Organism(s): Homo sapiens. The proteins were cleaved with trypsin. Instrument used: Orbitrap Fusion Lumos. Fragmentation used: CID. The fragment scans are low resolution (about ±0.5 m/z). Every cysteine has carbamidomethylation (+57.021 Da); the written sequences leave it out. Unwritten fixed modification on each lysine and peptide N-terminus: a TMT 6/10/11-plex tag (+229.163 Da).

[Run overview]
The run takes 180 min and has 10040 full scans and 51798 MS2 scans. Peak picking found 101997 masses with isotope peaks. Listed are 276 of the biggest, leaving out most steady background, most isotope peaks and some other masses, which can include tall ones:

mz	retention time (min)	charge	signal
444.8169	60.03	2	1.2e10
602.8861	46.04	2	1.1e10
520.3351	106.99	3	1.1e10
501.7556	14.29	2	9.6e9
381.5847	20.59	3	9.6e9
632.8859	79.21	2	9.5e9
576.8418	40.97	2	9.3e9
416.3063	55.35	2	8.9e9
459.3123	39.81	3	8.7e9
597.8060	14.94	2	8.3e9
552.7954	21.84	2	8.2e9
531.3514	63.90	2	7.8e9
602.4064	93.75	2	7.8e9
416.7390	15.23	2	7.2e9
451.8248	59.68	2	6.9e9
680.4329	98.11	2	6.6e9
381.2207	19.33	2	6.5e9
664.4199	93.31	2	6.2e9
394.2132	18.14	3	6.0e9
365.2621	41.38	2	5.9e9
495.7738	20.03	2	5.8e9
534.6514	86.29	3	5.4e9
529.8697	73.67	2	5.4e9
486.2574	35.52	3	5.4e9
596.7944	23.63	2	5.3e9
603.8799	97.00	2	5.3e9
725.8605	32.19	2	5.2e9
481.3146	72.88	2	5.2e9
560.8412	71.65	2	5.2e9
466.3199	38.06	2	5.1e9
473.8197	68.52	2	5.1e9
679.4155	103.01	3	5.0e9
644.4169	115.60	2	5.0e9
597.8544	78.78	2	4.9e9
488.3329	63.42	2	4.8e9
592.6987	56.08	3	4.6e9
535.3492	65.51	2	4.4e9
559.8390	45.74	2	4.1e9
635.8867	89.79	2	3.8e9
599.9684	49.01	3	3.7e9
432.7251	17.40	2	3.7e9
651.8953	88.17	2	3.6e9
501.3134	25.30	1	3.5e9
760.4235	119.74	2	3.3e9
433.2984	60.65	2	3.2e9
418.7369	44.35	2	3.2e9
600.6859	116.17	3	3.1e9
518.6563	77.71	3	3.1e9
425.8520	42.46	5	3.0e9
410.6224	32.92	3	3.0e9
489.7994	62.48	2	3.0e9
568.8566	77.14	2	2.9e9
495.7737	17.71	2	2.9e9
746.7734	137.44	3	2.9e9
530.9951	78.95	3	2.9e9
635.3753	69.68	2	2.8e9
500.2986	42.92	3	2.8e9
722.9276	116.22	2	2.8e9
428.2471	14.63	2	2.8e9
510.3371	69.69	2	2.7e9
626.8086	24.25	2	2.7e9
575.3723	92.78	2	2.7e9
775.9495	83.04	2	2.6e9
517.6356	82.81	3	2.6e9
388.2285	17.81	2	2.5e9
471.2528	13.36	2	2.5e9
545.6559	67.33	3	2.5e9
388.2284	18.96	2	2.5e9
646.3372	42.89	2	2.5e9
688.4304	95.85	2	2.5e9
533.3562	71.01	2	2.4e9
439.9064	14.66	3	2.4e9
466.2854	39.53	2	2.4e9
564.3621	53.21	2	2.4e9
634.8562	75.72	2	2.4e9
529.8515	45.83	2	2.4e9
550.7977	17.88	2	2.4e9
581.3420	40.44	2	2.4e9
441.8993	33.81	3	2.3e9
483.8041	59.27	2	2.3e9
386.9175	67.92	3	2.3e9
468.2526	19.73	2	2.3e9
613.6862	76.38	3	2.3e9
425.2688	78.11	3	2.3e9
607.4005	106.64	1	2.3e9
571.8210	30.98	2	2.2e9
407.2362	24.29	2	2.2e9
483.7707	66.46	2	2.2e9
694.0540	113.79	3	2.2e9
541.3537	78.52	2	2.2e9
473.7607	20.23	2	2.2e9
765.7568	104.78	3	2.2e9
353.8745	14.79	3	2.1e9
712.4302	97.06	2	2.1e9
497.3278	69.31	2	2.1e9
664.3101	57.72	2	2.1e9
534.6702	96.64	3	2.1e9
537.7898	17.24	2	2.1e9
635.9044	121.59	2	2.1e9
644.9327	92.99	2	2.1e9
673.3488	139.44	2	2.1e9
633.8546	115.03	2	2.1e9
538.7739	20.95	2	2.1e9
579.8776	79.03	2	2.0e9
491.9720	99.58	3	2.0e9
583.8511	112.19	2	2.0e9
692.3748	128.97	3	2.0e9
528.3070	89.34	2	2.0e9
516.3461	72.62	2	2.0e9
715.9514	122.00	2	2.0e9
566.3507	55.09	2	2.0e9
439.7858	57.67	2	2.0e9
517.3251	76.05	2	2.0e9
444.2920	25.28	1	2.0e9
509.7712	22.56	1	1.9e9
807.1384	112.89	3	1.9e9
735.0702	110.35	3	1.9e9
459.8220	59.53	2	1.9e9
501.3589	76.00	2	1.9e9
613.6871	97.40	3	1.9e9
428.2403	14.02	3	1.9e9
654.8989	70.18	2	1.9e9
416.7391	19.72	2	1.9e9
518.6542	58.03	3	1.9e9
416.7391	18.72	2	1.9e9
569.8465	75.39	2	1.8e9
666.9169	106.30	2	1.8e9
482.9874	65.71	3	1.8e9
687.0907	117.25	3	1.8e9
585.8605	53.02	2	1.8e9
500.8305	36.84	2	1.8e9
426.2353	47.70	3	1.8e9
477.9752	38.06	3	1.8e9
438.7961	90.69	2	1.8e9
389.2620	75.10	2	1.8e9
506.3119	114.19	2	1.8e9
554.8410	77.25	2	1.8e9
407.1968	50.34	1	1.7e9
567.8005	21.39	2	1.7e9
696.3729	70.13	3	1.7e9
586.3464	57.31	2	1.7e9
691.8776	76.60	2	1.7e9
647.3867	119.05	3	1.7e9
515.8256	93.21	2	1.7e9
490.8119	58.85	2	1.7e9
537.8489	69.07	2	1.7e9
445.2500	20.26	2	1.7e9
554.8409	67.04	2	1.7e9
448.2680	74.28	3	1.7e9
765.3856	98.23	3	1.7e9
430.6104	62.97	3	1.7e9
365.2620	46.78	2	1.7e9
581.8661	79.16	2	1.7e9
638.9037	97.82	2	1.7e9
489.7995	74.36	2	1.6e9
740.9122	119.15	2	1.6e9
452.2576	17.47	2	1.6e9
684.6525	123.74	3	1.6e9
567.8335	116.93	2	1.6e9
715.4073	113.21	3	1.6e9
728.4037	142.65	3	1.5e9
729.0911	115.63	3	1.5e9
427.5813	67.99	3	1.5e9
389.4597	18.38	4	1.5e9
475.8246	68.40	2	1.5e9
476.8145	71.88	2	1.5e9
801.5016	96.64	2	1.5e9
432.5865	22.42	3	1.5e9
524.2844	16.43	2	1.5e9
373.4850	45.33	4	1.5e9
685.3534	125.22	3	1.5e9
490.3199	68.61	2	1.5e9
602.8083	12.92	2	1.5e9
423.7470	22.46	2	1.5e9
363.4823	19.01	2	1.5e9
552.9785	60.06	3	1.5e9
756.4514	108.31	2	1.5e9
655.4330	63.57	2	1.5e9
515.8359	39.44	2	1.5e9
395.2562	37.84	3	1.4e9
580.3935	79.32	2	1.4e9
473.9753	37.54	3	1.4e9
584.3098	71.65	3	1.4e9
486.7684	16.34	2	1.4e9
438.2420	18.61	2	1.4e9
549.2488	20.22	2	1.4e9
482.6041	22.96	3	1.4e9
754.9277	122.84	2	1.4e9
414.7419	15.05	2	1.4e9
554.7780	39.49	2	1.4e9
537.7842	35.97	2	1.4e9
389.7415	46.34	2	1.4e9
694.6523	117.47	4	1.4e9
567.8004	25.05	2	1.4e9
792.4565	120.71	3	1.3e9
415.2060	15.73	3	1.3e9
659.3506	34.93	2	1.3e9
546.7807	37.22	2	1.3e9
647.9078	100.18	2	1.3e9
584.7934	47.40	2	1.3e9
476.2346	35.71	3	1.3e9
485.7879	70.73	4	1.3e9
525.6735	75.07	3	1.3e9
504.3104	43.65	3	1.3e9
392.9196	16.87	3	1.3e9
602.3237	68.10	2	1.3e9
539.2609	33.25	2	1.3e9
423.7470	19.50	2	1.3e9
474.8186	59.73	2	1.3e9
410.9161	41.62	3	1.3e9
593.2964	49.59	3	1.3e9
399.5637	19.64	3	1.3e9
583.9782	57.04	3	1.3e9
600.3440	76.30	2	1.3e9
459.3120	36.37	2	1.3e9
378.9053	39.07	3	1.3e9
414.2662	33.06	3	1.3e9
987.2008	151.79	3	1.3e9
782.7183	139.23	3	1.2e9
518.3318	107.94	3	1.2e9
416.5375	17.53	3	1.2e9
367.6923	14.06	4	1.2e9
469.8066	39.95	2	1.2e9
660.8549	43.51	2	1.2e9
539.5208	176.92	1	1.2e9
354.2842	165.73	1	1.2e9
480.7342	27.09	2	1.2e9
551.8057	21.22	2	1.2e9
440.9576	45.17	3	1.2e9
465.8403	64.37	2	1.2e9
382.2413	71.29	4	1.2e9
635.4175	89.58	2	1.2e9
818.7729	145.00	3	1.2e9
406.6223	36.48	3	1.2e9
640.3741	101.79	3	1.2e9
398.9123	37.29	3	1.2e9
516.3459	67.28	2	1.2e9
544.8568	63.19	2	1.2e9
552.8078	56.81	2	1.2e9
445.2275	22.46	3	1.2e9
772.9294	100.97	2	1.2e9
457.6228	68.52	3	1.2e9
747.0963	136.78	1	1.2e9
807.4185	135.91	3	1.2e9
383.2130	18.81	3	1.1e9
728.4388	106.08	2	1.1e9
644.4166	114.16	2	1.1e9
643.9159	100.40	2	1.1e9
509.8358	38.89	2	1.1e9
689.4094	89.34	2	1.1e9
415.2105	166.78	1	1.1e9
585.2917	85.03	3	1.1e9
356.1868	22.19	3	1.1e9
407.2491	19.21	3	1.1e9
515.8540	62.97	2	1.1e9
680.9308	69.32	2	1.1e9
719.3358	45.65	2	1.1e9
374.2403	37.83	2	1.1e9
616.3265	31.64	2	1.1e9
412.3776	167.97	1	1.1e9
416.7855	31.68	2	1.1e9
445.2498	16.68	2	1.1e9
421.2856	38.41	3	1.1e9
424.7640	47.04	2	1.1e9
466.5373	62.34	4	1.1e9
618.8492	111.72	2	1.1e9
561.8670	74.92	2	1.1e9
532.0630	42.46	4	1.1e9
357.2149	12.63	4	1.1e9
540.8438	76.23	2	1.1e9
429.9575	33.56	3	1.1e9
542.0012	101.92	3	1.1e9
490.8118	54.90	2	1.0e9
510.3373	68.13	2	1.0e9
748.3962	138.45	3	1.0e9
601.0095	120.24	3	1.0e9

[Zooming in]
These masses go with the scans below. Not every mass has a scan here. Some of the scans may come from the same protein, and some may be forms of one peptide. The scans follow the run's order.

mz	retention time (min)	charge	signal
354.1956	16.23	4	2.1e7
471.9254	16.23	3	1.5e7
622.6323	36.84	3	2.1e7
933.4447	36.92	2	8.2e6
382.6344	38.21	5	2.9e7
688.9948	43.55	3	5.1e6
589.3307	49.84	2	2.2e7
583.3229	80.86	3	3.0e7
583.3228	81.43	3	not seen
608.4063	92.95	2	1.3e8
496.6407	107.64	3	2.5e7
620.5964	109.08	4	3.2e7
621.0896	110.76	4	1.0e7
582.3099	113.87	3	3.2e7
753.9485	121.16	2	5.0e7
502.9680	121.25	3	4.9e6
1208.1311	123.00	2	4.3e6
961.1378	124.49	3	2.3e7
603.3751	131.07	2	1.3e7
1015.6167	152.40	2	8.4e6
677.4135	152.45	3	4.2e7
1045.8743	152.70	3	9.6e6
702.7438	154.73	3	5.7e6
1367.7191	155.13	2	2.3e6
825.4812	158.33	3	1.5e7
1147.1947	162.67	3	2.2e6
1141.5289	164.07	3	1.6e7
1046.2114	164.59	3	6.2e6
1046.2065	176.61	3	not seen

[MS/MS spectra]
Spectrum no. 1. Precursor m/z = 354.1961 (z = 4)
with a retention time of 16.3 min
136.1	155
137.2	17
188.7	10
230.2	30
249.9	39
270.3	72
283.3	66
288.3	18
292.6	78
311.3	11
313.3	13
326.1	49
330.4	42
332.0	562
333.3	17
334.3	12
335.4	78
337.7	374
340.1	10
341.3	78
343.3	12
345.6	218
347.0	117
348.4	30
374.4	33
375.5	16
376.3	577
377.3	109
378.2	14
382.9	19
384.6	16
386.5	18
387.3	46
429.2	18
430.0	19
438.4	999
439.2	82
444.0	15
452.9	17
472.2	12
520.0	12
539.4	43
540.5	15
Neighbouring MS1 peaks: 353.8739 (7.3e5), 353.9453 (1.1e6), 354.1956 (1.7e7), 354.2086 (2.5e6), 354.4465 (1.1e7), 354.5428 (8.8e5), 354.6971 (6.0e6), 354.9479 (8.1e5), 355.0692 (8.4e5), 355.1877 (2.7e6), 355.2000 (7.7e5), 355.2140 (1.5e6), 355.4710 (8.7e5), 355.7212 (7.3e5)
Peak labels: 136.1 is imm. Y, 270.3 is y2++, 376.3 is y1, 539.4 is y2
Best hit: FYGMFYK - confident
From: Myosin-IIIb (MYO3B, Q8WXR4)

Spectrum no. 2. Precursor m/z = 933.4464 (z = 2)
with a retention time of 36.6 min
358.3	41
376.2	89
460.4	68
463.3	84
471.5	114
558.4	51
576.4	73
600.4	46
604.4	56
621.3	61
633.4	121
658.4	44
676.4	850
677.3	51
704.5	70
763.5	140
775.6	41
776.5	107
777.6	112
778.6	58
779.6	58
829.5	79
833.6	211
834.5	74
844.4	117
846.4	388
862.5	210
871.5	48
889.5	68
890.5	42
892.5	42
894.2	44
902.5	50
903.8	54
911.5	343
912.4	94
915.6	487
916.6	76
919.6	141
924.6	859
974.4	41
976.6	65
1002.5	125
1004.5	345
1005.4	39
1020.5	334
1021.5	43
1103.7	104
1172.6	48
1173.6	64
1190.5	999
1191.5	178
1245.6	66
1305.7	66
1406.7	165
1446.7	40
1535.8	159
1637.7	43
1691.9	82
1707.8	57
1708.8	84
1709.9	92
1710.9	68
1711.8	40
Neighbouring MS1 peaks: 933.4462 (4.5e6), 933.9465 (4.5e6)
Peak labels: 460.4 is b2, 604.4 is y6-NH3, 621.3 is y6, 658.4 is b4-H2O, 676.4 is b4, 677.3 is b4 M+1, 763.5 is b5, 829.5 is y8-NH3, 844.4 is b6-H2O, 846.4 is y8, 862.5 is b6, 919.6 is b7, 924.6 is precursor-H2O++, 1002.5 is b8-H2O, 1004.5 is y10, 1005.4 is y10 M+1, 1020.5 is b8, 1021.5 is b8 M+1, 1103.7 is y11, 1172.6 is y12-H2O, 1173.6 is y12-NH3, 1190.5 is y12, 1191.5 is y12 M+1, 1245.6 is b10, 1305.7 is y13, 1406.7 is y14, 1446.7 is b12, 1535.8 is y15, 1691.9 is b15
Best hit: TETDSVGTPQSNGGMR - confident
From: Rac GTPase-activating protein 1 (RACGAP1, Q9H0H5)

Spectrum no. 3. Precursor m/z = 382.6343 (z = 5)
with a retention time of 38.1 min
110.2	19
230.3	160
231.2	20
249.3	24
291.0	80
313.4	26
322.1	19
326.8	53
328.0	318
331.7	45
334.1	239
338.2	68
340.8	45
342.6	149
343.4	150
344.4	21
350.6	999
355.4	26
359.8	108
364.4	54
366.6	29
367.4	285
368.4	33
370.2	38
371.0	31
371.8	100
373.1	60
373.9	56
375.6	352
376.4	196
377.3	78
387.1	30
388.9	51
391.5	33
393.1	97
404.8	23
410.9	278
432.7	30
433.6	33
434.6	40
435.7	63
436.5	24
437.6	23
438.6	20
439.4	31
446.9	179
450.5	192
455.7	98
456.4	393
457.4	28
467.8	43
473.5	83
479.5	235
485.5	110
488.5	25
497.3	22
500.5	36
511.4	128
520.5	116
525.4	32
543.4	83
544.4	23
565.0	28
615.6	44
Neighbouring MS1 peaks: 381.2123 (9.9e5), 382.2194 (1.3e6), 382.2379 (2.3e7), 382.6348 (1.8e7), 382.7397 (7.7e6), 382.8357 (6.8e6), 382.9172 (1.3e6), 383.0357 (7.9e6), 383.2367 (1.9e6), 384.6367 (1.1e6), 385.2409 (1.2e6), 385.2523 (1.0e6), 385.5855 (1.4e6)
Peak labels: 110.2 is imm. H, 343.4 is b1, 367.4 is y2++, 393.1 is b8+++, 410.9 is y6+++, 446.9 is b6-H2O++, 455.7 is b6++, 485.5 is y8+++, 511.4 is b7-H2O++, 520.5 is b7++, 543.4 is b3, 544.4 is b3 M+1
Best hit: ILSHTEEHKK - confident
From: Very-long-chain (3R)-3-hydroxyacyl-CoA dehydratase 2 (HACD2, Q6Y1H2)

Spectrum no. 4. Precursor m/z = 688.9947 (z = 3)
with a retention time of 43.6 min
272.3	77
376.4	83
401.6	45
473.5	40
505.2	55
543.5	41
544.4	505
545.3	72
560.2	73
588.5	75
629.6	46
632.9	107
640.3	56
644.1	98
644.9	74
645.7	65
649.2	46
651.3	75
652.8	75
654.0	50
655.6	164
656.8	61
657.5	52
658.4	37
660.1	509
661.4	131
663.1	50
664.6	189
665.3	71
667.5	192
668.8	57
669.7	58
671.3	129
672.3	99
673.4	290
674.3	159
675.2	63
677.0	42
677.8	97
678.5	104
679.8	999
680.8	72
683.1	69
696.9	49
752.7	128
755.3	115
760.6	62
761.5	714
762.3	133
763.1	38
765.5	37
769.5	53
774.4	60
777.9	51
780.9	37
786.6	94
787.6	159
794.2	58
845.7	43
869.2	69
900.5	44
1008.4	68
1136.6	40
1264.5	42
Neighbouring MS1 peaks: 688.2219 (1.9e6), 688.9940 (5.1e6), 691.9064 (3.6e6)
Peak labels: 376.4 is y1, 544.4 is y3, 545.3 is y3 M+1, 632.9 is b8++, 655.6 is y4-H2O, 673.4 is y4, 674.3 is y4 M+1, 696.9 is b9++, 752.7 is b10-H2O++ or b10-NH3++, 761.5 is b10++, 765.5 is b4, 787.6 is y11-H2O++, 1008.4 is b6, 1136.6 is b7, 1264.5 is b8
Best hit: EDMCNEQQQEPAK - confident
From: Spatacsin (SPG11, Q96JI7)

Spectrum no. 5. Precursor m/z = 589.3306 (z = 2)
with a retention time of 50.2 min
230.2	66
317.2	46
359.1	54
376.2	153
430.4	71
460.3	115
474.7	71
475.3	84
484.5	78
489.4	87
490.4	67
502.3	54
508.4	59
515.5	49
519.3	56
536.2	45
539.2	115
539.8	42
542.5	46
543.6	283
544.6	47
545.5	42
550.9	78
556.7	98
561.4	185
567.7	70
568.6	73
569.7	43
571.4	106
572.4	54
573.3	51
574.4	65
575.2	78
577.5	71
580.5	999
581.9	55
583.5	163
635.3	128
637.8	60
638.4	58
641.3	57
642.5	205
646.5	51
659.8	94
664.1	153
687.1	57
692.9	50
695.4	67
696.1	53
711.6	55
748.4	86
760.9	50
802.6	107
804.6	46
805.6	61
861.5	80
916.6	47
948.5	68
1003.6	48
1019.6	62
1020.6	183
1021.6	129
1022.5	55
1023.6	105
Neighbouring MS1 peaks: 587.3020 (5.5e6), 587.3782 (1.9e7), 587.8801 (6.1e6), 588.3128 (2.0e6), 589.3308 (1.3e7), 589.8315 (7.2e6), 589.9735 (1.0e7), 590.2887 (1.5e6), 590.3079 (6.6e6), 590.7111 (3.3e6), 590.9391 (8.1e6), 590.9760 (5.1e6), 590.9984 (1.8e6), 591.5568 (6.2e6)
Peak labels: 317.2 is b1, 376.2 is y3, 430.4 is b2, 515.5 is a3, 519.3 is y4-NH3, 543.6 is b3, 544.6 is b3 M+1, 580.5 is precursor-H2O++, 635.3 is y5, 642.5 is b4, 748.4 is y6, 802.6 is b5, 861.5 is y7, 916.6 is b6, 1003.6 is b7
Best hit: SLLVCNSR - confident
From: Rhotekin (RTKN, Q9BST9)

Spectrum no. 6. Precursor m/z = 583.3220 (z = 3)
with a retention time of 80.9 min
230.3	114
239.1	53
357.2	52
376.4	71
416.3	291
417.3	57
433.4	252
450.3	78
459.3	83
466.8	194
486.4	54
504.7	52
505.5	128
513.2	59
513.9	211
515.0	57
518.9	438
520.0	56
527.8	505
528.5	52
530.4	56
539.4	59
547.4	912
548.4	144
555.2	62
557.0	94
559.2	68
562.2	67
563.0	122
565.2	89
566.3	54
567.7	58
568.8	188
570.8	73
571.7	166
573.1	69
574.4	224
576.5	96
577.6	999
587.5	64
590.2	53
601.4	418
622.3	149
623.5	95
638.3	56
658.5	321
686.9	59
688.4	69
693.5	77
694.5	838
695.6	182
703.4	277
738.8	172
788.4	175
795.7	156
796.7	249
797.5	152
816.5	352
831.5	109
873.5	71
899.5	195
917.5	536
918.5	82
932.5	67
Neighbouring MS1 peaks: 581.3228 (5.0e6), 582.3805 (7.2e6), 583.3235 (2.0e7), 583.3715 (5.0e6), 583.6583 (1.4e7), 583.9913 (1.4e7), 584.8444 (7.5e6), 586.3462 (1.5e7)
Peak labels: 376.4 is y1, 416.3 is y5++ or y2-NH3, 433.4 is y2, 450.3 is b6-H2O++, 459.3 is b6++, 466.8 is y6++, 518.9 is b7-H2O++, 527.8 is b7++, 530.4 is y3-NH3, 547.4 is y3, 548.4 is y3 M+1, 577.6 is precursor-H2O+++, 590.2 is b3, 601.4 is b8++, 658.5 is b9++, 686.9 is b10++, 694.5 is y4, 695.6 is y4 M+1, 703.4 is b4, 816.5 is b5, 831.5 is y5, 899.5 is b6-H2O, 917.5 is b6, 918.5 is b6 M+1, 932.5 is y6
Best hit: CEAIITHFNGK - confident
From: RNA-binding motif, single-stranded-interacting protein 2 (RBMS2, Q15434)

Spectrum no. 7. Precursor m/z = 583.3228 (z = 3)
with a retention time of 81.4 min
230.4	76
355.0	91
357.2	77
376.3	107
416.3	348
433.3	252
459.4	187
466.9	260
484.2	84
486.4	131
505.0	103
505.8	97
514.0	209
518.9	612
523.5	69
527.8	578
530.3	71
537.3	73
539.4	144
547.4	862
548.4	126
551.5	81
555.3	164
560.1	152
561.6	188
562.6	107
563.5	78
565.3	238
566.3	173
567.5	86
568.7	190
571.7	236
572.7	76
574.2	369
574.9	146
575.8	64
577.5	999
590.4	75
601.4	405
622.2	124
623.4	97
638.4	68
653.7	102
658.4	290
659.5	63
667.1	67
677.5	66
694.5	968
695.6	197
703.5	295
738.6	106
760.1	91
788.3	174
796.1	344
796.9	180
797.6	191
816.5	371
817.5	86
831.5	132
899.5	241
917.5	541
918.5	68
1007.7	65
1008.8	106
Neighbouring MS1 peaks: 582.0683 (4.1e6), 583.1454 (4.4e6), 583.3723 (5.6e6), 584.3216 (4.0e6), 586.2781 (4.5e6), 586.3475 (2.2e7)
The same precursor as scan 6. Recurring here: scan 6's b8++, b9++, y1, y2, y3, y4, y5 and y6++.
Peak labels: 376.3 is y1, 416.3 is y5++, 433.3 is y2, 459.4 is b6++, 466.9 is y6++, 518.9 is b7-H2O++, 523.5 is y7++, 527.8 is b7++, 530.3 is y3-NH3, 547.4 is y3, 548.4 is y3 M+1, 577.5 is precursor-H2O+++, 590.4 is b3, 601.4 is b8++, 658.4 is b9++, 677.5 is y4-NH3, 694.5 is y4, 695.6 is y4 M+1, 703.5 is b4, 816.5 is b5, 817.5 is b5 M+1, 831.5 is y5, 899.5 is b6-H2O, 917.5 is b6, 918.5 is b6 M+1
Best hit: CEAIITHFNGK - confident
From: RNA-binding motif, single-stranded-interacting protein 2 (RBMS2, Q15434)

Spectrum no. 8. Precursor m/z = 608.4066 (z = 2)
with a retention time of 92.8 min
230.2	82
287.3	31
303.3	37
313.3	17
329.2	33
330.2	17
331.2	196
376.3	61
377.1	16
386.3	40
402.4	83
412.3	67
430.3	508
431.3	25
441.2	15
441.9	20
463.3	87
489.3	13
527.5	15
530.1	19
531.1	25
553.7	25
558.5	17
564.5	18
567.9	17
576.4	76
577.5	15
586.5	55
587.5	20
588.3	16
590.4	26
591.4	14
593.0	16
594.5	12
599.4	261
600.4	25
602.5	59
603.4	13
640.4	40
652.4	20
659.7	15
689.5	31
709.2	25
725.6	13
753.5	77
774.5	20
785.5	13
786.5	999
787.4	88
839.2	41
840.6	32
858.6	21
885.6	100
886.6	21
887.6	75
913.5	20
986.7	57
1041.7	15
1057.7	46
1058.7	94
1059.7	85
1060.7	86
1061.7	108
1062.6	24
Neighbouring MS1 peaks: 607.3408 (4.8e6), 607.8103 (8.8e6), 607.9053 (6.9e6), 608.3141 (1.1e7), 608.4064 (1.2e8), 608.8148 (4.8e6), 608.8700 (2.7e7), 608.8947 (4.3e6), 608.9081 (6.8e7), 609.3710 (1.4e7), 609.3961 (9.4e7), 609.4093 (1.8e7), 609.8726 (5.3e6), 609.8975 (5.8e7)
Peak labels: 303.3 is a1, 331.2 is b1, 376.3 is y1, 377.1 is y1 M+1, 402.4 is a2, 412.3 is b2-H2O, 430.3 is b2, 431.3 is b2 M+1, 463.3 is y2, 576.4 is y3, 577.5 is y3 M+1, 599.4 is precursor-H2O++, 640.4 is b4, 689.5 is y4, 753.5 is b5, 786.5 is y5, 787.4 is y5 M+1, 840.6 is b6, 885.6 is y6, 886.6 is y6 M+1
Best hit: TVPLLSK - confident
From: Rac GTPase-activating protein 1 (RACGAP1, Q9H0H5)

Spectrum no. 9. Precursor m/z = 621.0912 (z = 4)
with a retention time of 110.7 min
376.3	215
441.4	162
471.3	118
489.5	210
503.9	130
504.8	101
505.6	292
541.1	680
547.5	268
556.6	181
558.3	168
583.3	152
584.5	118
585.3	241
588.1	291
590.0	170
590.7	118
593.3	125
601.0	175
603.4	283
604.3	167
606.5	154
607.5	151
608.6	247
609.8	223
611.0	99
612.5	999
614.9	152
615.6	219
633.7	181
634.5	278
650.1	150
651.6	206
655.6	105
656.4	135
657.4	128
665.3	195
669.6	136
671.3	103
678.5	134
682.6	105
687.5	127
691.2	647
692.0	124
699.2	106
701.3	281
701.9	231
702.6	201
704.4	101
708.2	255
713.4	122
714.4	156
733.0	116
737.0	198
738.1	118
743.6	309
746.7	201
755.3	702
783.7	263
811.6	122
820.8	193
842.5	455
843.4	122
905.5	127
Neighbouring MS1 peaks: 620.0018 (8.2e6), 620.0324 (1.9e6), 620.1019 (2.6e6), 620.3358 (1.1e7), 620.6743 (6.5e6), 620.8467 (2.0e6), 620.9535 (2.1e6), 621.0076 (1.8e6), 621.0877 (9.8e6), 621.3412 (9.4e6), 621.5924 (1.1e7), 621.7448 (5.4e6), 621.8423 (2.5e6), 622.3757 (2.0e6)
Peak labels: 376.3 is y1, 489.5 is y2, 541.1 is y8++, 585.3 is b3, 608.6 is b9++, 656.4 is b4, 691.2 is y10++, 713.4 is b5, 737.0 is b11++, 755.3 is y11++, 820.8 is y12++, 842.5 is b6, 843.4 is b6 M+1
Best hit: VQQAGEMQNWAQVHGVLK - confident
From: Rhotekin (RTKN, Q9BST9)

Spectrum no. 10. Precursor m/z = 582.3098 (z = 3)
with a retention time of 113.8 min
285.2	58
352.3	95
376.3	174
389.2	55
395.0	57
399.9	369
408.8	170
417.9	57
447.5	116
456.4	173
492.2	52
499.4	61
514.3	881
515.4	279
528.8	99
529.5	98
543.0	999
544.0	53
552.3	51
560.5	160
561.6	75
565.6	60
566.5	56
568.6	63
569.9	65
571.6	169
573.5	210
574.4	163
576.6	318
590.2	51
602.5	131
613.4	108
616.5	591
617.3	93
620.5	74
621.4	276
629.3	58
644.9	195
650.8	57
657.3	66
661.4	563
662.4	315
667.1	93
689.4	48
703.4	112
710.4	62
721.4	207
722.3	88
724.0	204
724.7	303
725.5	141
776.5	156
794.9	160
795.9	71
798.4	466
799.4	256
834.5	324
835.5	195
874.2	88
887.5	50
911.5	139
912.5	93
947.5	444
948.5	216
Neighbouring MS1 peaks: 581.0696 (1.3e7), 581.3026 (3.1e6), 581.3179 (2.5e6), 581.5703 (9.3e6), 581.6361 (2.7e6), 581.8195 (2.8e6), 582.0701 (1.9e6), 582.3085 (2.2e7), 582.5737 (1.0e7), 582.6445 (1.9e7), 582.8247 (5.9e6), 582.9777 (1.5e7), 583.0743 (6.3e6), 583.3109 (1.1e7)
Peak labels: 399.9 is y6++, 456.4 is y7++, 492.2 is b2, 514.3 is y4, 515.4 is y4 M+1, 543.0 is b7++, 576.6 is precursor-H2O+++, 616.5 is b8++, 620.5 is b3, 661.4 is y5, 662.4 is y5 M+1, 703.4 is b4-H2O, 721.4 is b4, 722.3 is b4 M+1, 798.4 is y6, 799.4 is y6 M+1, 834.5 is b5, 835.5 is b5 M+1, 911.5 is y7, 912.5 is y7 M+1, 947.5 is b6, 948.5 is b6 M+1
Best hit: MMQTILHFPQNR - confident
From: Nucleolar pre-ribosomal-associated protein 1 (URB1, O60287)

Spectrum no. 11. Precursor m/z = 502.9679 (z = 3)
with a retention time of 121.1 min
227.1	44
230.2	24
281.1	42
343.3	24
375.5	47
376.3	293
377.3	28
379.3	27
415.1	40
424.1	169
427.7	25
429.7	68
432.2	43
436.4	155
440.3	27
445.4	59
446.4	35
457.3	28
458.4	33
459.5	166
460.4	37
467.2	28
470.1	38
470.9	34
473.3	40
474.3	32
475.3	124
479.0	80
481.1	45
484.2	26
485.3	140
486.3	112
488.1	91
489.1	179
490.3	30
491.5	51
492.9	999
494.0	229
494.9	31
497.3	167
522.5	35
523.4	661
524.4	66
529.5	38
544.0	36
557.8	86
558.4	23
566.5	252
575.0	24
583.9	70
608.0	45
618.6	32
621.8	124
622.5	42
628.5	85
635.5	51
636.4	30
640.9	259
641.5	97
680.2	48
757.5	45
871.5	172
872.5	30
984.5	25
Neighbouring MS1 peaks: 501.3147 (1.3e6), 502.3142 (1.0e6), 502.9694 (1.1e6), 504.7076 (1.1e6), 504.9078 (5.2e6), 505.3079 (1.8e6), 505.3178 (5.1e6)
Peak labels: 376.3 is y1, 377.3 is y1 M+1, 436.4 is b6++, 440.3 is y5++, 492.9 is b7++, 497.3 is precursor-H2O+++, 523.4 is y2, 524.4 is y2 M+1, 529.5 is b3, 575.0 is y8++, 628.5 is b4, 757.5 is b5, 871.5 is b6, 872.5 is b6 M+1, 984.5 is b7
Best hit: EGIVENLFK - confident
From: DDB1- and CUL4-associated factor 1 (DCAF1, Q9Y4B6)

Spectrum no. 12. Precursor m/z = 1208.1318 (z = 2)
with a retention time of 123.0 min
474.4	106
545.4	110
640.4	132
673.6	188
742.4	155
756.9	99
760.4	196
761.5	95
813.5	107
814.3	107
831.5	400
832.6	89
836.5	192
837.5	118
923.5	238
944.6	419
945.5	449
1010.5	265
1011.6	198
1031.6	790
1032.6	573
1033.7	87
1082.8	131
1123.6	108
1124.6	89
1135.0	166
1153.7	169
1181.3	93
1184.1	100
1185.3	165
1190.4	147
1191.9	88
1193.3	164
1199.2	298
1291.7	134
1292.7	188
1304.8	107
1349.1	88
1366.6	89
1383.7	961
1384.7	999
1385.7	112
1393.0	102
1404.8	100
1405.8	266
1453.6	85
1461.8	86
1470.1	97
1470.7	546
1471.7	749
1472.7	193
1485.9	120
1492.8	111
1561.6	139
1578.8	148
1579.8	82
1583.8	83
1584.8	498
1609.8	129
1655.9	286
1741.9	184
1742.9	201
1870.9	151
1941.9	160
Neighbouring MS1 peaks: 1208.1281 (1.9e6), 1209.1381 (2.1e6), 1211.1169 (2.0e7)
Peak labels: 474.4 is b2, 545.4 is b3, 640.4 is y5, 742.4 is b5-H2O, 760.4 is b5, 761.5 is b5 M+1, 813.5 is b6-H2O, 831.5 is b6, 832.6 is b6 M+1, 836.5 is y7, 837.5 is y7 M+1, 923.5 is y8, 944.6 is b7, 1010.5 is y9, 1011.6 is y9 M+1, 1031.6 is b8, 1032.6 is b8 M+1, 1123.6 is y10, 1124.6 is y10 M+1, 1291.7 is b10, 1383.7 is y12, 1384.7 is y12 M+1, 1404.8 is b11, 1470.7 is y13, 1578.8 is b13, 1579.8 is b13 M+1, 1583.8 is y14, 1741.9 is y16, 1742.9 is y16 M+1
Best hit: MLAQSALSPYLSSPVSSYQR picked at isotope +1 - confident
From: RNA-binding motif, single-stranded-interacting protein 2 (RBMS2, Q15434)

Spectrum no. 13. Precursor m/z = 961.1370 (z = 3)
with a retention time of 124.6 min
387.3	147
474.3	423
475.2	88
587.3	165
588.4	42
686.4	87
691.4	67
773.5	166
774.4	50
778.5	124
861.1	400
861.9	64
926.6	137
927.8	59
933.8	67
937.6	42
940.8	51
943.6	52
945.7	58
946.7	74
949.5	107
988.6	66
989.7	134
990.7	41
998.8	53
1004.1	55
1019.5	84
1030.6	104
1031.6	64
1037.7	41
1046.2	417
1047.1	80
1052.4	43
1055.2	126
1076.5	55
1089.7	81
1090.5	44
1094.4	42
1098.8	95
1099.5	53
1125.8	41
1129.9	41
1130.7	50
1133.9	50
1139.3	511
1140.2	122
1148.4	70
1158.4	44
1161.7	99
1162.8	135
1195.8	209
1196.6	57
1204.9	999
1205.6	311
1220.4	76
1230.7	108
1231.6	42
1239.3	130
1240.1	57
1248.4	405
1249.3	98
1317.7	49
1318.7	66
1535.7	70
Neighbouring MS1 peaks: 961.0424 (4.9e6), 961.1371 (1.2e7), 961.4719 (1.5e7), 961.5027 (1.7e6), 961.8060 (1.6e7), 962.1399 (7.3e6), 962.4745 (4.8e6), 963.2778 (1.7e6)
Peak labels: 387.3 is y3, 474.3 is y4, 475.2 is y4 M+1, 587.3 is y5, 588.4 is y5 M+1, 686.4 is y6, 691.4 is b4, 773.5 is y7, 774.4 is y7 M+1, 778.5 is b5, 861.1 is b14++, 926.6 is b15++, 988.6 is b7, 989.7 is b17-H2O++, 1004.1 is y19++, 1030.6 is y10, 1031.6 is y10 M+1, 1046.2 is b18-H2O++, 1055.2 is b18++, 1089.7 is b19-H2O++, 1098.8 is b19++, 1139.3 is b20-H2O++, 1148.4 is b20++, 1161.7 is y11, 1195.8 is b21-H2O++, 1204.9 is b21++, 1230.7 is b9, 1231.6 is b9 M+1, 1239.3 is b22-H2O++, 1248.4 is b22++, 1317.7 is b10, 1535.7 is b12
Best hit: MTTQSPLNQSSMNAMGSLSVLSPDR - confident
From: Stalled ribosome sensor GCN1 (GCN1, Q92616)

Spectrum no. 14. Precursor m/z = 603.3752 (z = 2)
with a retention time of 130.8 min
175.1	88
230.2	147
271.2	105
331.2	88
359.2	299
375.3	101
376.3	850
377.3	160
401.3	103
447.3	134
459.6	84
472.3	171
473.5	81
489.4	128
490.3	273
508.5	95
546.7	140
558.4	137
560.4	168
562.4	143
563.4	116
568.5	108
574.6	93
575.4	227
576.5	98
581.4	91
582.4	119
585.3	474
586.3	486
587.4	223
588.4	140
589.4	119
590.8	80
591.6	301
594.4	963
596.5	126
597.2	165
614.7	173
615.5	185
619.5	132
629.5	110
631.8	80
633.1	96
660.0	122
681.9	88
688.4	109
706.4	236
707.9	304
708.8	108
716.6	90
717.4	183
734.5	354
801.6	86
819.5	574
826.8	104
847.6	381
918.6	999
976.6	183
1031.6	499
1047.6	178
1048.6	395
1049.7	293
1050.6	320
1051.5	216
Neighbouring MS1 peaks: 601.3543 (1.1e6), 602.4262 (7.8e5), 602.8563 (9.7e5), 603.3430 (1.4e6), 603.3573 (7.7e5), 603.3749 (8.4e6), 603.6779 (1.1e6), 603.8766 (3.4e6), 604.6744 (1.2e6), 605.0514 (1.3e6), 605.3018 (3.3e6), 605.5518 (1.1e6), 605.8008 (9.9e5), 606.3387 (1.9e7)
Peak labels: 175.1 is y1, 271.2 is y2-NH3, 331.2 is a1, 359.2 is b1, 472.3 is b2, 587.4 is y5, 594.4 is precursor-H2O++, 619.5 is b3, 688.4 is b4-H2O, 706.4 is b4, 734.5 is y6, 801.6 is b5-H2O, 819.5 is b5, 847.6 is y7, 918.6 is b6, 1031.6 is b7
Best hit: EIFSLVLR - confident
From: Sugar phosphate exchanger 3 (SLC37A3, Q8NCC5)

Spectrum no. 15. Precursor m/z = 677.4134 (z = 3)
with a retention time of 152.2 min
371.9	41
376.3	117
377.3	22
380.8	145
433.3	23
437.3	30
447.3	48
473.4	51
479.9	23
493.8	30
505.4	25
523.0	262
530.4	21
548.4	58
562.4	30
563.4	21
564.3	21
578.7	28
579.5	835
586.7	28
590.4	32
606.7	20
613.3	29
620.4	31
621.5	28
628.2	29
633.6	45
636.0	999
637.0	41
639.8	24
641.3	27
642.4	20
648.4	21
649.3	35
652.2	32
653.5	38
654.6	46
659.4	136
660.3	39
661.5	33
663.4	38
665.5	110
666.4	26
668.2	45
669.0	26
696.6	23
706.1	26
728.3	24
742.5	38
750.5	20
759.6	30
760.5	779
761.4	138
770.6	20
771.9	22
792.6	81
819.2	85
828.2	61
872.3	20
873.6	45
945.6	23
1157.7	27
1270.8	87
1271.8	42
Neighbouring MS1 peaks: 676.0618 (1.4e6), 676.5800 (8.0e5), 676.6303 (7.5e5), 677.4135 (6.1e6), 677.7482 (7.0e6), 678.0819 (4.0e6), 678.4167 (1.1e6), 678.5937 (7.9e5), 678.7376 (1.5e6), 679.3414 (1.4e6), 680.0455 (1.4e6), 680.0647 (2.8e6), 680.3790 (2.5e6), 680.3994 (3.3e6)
Peak labels: 376.3 is y1, 377.3 is y1 M+1, 380.8 is y5++, 447.3 is y2, 493.8 is y7++, 523.0 is b7++, 530.4 is y3-H2O, 548.4 is y3, 562.4 is a3, 579.5 is b8++, 590.4 is b3, 636.0 is b9++, 663.4 is y4, 760.5 is y5, 761.4 is y5 M+1, 792.6 is b12++, 819.2 is b13-H2O++, 873.6 is y6, 945.6 is b6, 1157.7 is b8, 1270.8 is b9, 1271.8 is b9 M+1
Best hit: VFNELLVLLPDTAK - confident
From: E3 ubiquitin-protein ligase ZNF598 (ZNF598, Q86UK7)

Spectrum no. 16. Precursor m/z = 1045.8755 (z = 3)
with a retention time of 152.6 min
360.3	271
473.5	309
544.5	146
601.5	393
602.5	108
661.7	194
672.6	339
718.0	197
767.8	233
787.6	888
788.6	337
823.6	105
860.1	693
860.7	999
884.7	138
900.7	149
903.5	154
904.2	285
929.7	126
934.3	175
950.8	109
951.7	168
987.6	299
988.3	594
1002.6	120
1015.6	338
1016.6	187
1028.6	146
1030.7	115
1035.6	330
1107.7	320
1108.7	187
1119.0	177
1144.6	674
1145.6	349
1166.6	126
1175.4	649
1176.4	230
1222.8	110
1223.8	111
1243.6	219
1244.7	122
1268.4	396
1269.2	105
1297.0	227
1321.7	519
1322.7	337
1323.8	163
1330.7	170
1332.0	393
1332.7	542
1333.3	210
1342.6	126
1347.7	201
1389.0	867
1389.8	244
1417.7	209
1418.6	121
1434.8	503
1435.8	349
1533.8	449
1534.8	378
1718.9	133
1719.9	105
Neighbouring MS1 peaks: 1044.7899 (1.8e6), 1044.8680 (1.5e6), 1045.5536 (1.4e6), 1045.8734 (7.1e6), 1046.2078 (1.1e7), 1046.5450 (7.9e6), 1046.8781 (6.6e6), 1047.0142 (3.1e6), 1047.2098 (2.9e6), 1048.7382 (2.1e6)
Peak labels: 360.3 is y3, 473.5 is y4, 544.5 is y5, 601.5 is y6, 602.5 is y6 M+1, 661.7 is b10++, 672.6 is y7, 718.0 is b11++, 787.6 is y8, 788.6 is y8 M+1, 823.6 is b5, 860.1 is b14++, 900.7 is y9, 903.5 is b15++, 951.7 is b6, 987.6 is b17-H2O++, 1015.6 is y10, 1016.6 is y10 M+1, 1107.7 is b8, 1108.7 is b8 M+1, 1119.0 is b19++, 1144.6 is y11, 1145.6 is y11 M+1, 1175.4 is b20++, 1222.8 is b9, 1223.8 is b21-H2O++, 1243.6 is y12, 1244.7 is y12 M+1, 1268.4 is b22++, 1297.0 is b23++, 1321.7 is b10, 1322.7 is b10 M+1, 1330.7 is y13, 1332.7 is b24++, 1389.0 is b25++, 1434.8 is b11, 1435.8 is b11 M+1, 1533.8 is b12, 1534.8 is b12 M+1, 1718.9 is b14, 1719.9 is b14 M+1
Best hit: VAEFFQGVDVIVNASSVEDIDAGAIGQR - confident
From: Drebrin (DBN1, Q16643)

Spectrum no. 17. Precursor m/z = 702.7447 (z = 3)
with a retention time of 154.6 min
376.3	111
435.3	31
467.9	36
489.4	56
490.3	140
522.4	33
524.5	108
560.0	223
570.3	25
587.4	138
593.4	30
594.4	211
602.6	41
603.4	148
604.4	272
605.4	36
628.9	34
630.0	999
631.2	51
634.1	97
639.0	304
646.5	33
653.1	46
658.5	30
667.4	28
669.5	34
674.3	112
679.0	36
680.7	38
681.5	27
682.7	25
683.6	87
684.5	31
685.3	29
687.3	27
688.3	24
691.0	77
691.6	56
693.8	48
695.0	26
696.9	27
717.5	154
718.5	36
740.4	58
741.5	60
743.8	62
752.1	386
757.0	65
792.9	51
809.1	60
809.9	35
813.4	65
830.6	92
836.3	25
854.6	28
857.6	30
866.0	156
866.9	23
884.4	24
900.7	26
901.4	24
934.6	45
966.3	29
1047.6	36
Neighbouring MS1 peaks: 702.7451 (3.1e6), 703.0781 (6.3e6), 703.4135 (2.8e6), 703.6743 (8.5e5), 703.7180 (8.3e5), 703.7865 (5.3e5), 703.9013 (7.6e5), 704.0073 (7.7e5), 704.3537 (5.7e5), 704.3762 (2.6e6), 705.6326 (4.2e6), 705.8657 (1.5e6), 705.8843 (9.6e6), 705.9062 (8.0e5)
Peak labels: 376.3 is y1, 490.3 is y2, 524.5 is b7++, 560.0 is b8++, 594.4 is b9-H2O++, 603.4 is b9++, 604.4 is y3, 605.4 is y3 M+1, 630.0 is b10-H2O++, 639.0 is b10++, 717.5 is y4, 718.5 is y4 M+1, 752.1 is b12++, 830.6 is y5, 866.0 is b14++, 934.6 is b6, 1047.6 is b7
Best hit: LSFEEVIASAILNNK - confident
From: Spatacsin (SPG11, Q96JI7)

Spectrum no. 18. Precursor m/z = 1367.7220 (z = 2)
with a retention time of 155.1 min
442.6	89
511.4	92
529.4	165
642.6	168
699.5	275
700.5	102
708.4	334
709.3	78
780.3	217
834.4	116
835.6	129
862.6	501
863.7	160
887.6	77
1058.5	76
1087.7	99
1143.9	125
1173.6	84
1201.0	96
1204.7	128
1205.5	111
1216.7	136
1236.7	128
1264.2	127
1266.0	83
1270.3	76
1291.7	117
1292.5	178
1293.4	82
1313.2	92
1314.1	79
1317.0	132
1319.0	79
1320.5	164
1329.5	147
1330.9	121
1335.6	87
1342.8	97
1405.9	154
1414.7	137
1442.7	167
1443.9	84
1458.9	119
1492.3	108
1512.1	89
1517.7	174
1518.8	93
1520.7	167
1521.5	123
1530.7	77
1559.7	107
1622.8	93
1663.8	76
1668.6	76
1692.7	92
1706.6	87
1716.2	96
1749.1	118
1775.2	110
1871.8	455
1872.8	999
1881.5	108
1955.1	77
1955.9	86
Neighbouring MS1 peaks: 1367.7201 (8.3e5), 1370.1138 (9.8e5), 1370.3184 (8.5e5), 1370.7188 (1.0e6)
Peak labels: 442.6 is b2, 511.4 is b3-H2O, 529.4 is b3, 642.6 is b4, 699.5 is b5, 700.5 is b5 M+1, 708.4 is y6, 709.3 is y6 M+1, 862.6 is b6, 863.7 is b6 M+1, 1087.7 is b8, 1204.7 is y10, 1205.5 is y10 M+1, 1216.7 is b9, 1291.7 is y11, 1442.7 is b11, 1443.9 is b11 M+1, 1517.7 is y13, 1518.8 is y13 M+1, 1871.8 is y16
Best hit: LVSIGYPQELLSFAYDSTFPTR picked at isotope +1 - confident
From: Cytosolic purine 5'-nucleotidase (NT5C2, P49902)

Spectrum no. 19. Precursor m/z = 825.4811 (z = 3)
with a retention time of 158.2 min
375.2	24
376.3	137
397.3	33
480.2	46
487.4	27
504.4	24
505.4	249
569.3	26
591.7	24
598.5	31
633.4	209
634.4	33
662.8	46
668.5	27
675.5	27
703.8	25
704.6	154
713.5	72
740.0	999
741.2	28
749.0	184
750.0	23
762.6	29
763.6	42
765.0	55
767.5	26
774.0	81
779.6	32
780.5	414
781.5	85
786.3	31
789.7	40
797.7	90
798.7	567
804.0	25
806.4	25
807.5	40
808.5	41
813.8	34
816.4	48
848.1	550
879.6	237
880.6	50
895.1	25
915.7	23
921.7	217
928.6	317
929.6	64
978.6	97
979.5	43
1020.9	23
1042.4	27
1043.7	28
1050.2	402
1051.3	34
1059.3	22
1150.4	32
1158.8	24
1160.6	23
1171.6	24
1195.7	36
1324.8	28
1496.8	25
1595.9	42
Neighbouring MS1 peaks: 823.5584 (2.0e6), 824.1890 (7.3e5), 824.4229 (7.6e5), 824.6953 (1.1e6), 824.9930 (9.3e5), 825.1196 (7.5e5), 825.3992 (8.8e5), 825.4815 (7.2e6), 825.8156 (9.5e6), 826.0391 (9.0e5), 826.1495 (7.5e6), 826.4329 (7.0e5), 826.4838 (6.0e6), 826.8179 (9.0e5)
Peak labels: 376.3 is y1, 487.4 is y2-H2O, 505.4 is y2, 569.3 is b3, 598.5 is b9++, 633.4 is y3, 634.4 is y3 M+1, 662.8 is b10++, 704.6 is b11-H2O++, 713.5 is b11++, 740.0 is b12-H2O++, 749.0 is b12++, 774.0 is y12++, 779.6 is b5-H2O, 780.5 is y4, 781.5 is y4 M+1, 798.7 is b13++, 848.1 is b14++, 879.6 is y5, 880.6 is y5 M+1, 921.7 is b15++, 928.6 is b6, 929.6 is b6 M+1, 978.6 is y6, 979.5 is y6 M+1, 1050.2 is b17++, 1195.7 is b9, 1324.8 is b10, 1496.8 is b12, 1595.9 is b13
Best hit: LLLDIMPGLETAVVFQEK - confident
From: DDB1- and CUL4-associated factor 1 (DCAF1, Q9Y4B6)

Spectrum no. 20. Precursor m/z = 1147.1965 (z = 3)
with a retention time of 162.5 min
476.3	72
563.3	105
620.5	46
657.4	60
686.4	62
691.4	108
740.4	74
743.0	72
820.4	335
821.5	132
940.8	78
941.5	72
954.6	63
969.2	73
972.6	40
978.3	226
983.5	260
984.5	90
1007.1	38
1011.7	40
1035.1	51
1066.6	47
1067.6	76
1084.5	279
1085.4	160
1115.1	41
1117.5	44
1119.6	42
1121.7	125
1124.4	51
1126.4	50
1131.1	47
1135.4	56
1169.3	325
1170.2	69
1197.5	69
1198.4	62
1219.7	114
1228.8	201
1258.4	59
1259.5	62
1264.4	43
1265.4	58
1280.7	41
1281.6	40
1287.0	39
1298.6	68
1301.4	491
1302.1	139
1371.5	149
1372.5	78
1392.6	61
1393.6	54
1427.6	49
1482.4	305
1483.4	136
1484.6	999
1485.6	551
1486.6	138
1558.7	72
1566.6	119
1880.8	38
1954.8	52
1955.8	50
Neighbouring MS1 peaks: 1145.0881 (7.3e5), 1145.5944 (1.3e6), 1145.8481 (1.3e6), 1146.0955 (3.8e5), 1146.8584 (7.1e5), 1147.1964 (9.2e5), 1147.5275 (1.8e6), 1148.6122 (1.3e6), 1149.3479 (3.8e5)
Peak labels: 476.3 is y4, 563.3 is y5, 691.4 is y6, 820.4 is y7, 821.5 is y7 M+1, 969.2 is y16-H2O++, 978.3 is y16++, 983.5 is y8, 984.5 is y8 M+1, 1066.6 is y9-H2O, 1084.5 is y9, 1085.4 is y9 M+1, 1121.7 is b17++, 1169.3 is b18-H2O++, 1197.5 is y10, 1198.4 is y10 M+1, 1219.7 is b19-H2O++, 1228.8 is b19++, 1258.4 is b9, 1298.6 is y11, 1301.4 is b20-H2O++, 1371.5 is b10, 1372.5 is b10 M+1, 1427.6 is y12, 1482.4 is b23++, 1484.6 is b11, 1485.6 is b11 M+1, 1558.7 is y13, 1566.6 is b25-H2O++, 1880.8 is b14, 1954.8 is y16, 1955.8 is y16 M+1
Best hit: GM(+15.99)GESCFEDLLPWLMETLTYEQSSVDR picked at isotope +1 - confident
From: Stalled ribosome sensor GCN1 (GCN1, Q92616)

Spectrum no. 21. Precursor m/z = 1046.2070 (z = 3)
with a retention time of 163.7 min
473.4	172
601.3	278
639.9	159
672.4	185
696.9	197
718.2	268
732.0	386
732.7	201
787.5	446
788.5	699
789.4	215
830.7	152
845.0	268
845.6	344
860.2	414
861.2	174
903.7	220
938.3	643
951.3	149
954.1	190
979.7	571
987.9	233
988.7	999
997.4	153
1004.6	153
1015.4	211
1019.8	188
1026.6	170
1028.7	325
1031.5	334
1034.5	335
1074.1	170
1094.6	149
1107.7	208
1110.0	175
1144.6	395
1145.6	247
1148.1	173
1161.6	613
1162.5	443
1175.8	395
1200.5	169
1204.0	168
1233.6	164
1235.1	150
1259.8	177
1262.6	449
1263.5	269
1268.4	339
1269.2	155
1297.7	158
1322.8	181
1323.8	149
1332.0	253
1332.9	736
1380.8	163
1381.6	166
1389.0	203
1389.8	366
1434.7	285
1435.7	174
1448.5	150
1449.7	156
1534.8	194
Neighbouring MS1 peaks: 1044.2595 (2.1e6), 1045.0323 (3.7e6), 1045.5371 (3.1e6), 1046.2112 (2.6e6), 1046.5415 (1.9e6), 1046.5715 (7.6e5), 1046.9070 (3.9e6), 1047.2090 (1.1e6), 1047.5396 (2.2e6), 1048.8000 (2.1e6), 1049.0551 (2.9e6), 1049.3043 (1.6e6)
Peak labels: 473.4 is y4, 601.3 is y6, 672.4 is y7, 787.5 is y8, 860.2 is b14++, 903.7 is b15++, 938.3 is b16-H2O++, 951.3 is b6, 997.4 is y10-H2O, 1015.4 is y10 or y20++, 1107.7 is b8, 1144.6 is y11, 1145.6 is y11 M+1, 1268.4 is b22++, 1389.0 is b25++, 1434.7 is b11, 1435.7 is b11 M+1
Best hit: VAEFFQGVDVIVNASSVEDIDAGAIGQR picked at isotope +1 - tentative; or VAEFFQGVDVIVN(+0.98)ASSVEDIDAGAIGQR - doubtful; or VAEFFQ(+0.98)GVDVIVNASSVEDIDAGAIGQR - doubtful
From: Drebrin (DBN1, Q16643), if the peptide is right

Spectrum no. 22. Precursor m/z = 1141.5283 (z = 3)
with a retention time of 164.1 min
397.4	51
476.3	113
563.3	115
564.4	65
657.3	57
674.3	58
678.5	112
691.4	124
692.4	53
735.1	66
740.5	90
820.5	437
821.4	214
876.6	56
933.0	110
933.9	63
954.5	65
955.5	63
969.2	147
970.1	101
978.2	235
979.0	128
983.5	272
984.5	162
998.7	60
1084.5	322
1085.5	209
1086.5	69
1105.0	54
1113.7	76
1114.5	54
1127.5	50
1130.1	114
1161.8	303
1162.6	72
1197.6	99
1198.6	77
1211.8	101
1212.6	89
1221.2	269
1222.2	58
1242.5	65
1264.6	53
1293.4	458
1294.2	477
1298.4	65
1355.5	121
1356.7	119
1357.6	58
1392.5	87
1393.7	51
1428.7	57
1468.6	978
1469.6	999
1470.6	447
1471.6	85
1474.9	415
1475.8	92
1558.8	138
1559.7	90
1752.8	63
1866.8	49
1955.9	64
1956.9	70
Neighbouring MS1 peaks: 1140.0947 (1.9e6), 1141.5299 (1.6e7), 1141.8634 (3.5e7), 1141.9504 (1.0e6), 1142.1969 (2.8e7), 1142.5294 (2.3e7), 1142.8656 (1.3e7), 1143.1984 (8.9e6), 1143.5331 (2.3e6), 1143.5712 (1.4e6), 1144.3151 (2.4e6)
Peak labels: 476.3 is y4, 563.3 is y5, 678.5 is b10++, 691.4 is y6 or b5, 820.5 is y7, 821.4 is y7 M+1, 876.6 is b13++, 933.0 is b14++, 969.2 is y16-H2O++, 978.2 is y16++, 983.5 is y8, 984.5 is y8 M+1, 1084.5 is y9, 1085.5 is y9 M+1, 1113.7 is b17++, 1127.5 is b8, 1197.6 is y10, 1198.6 is y10 M+1, 1211.8 is b19-H2O++, 1242.5 is b9, 1293.4 is b20-H2O++, 1355.5 is b10, 1356.7 is b10 M+1, 1468.6 is b11, 1469.6 is b11 M+1, 1474.9 is y24++, 1558.8 is y13, 1559.7 is y13 M+1
Best hit: GMGESCFEDLLPWLMETLTYEQSSVDR - confident
From: Stalled ribosome sensor GCN1 (GCN1, Q92616)

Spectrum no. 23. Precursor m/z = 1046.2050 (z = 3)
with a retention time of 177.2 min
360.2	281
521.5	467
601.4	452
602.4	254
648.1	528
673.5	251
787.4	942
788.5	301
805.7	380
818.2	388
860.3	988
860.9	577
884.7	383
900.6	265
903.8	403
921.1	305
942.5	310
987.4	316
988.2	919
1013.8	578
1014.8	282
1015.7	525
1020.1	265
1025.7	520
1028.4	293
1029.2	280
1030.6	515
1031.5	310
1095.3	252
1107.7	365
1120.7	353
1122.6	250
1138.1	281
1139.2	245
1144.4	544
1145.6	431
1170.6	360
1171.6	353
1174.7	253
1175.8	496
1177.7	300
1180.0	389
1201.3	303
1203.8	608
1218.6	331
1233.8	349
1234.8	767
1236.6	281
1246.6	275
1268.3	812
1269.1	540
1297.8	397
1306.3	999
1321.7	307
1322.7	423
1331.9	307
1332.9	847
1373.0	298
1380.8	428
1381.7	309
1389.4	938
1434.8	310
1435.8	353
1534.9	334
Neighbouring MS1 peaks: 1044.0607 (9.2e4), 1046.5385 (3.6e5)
Peak labels: 360.2 is y3, 601.4 is y6, 787.4 is y8, 788.5 is y8 M+1, 860.9 is b14++, 900.6 is y9, 1015.7 is y20++ or y10, 1107.7 is b8, 1144.4 is y11, 1175.8 is b20++, 1321.7 is b10, 1332.9 is b24++, 1389.4 is b25++, 1434.8 is b11
Best hit: VAEFFQGVDVIVN(+0.98)ASSVEDIDAGAIGQR - doubtful; or VAEFFQ(+0.98)GVDVIVNASSVEDIDAGAIGQR - doubtful
From: Drebrin (DBN1, Q16643), if the peptide is right

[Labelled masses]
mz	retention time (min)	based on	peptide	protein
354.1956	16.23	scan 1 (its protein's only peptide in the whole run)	FYGMFYK	MYO3B (rests on one peptide)
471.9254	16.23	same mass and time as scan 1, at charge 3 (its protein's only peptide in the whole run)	FYGMFYK	MYO3B (rests on one peptide)
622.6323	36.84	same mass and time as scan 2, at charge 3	TETDSVGTPQSNGGMR	RACGAP1
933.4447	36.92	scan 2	TETDSVGTPQSNGGMR	RACGAP1
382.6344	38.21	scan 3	ILSHTEEHKK	HACD2
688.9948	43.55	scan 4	EDMCNEQQQEPAK	SPG11
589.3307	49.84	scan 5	SLLVCNSR	RTKN
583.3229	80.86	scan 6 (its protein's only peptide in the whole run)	CEAIITHFNGK	RBMS2 (rests on one peptide)
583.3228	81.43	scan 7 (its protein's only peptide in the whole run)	CEAIITHFNGK	RBMS2 (rests on one peptide)
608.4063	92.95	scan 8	TVPLLSK	RACGAP1
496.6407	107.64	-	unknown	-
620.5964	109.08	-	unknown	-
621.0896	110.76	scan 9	VQQAGEMQNWAQVHGVLK	RTKN
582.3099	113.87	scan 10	MMQTILHFPQNR	URB1
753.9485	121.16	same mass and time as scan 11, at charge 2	EGIVENLFK	DCAF1
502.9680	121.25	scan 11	EGIVENLFK	DCAF1
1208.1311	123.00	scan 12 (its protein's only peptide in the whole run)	MLAQSALSPYLSSPVSSYQR picked at isotope +1	RBMS2 (rests on one peptide)
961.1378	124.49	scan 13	MTTQSPLNQSSMNAMGSLSVLSPDR	GCN1
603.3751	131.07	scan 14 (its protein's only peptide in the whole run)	EIFSLVLR	SLC37A3 (rests on one peptide)
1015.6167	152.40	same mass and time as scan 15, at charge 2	VFNELLVLLPDTAK	ZNF598
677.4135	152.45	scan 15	VFNELLVLLPDTAK	ZNF598
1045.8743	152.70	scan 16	VAEFFQGVDVIVNASSVEDIDAGAIGQR	DBN1
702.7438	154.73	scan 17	LSFEEVIASAILNNK	SPG11
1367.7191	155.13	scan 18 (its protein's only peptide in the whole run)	LVSIGYPQELLSFAYDSTFPTR picked at isotope +1	NT5C2 (rests on one peptide)
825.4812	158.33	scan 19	LLLDIMPGLETAVVFQEK	DCAF1
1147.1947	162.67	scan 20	GM(+15.99)GESCFEDLLPWLMETLTYEQSSVDR picked at isotope +1	GCN1
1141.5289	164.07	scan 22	GMGESCFEDLLPWLMETLTYEQSSVDR	GCN1
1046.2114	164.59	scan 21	VAEFFQGVDVIVNASSVEDIDAGAIGQR picked at isotope +1 (only a guess)	DBN1, if the peptide is right
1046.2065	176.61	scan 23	VAEFFQGVDVIVN(+0.98)ASSVEDIDAGAIGQR (only a guess)	DBN1, if the peptide is right

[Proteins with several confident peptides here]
- Scans 2 and 8: 2 peptides of Rac GTPase-activating protein 1 (RACGAP1, Q9H0H5). These scans cover residues 270-285 and 405-411 of its 632 residues.
- Scans 4 and 17: 2 peptides of Spatacsin (SPG11, Q96JI7). These scans cover residues 243-255 and 686-700 of its 2443 residues.
- Scans 5 and 9: 2 peptides of Rhotekin (RTKN, Q9BST9). These scans cover residues 74-81 and 318-335 of its 563 residues.
- Scans 6, 7 and 12: 2 peptides of RNA-binding motif, single-stranded-interacting protein 2 (RBMS2, Q15434). These scans cover residues 188-198 and 273-292 of its 407 residues.
- Scans 11 and 19: 2 peptides of DDB1- and CUL4-associated factor 1 (DCAF1, Q9Y4B6). These scans cover residues 108-134 of its 1507 residues.
- Scans 13, 20 and 22: 2 peptides of Stalled ribosome sensor GCN1 (GCN1, Q92616). These scans cover residues 713-737 and 1687-1713 of its 2671 residues.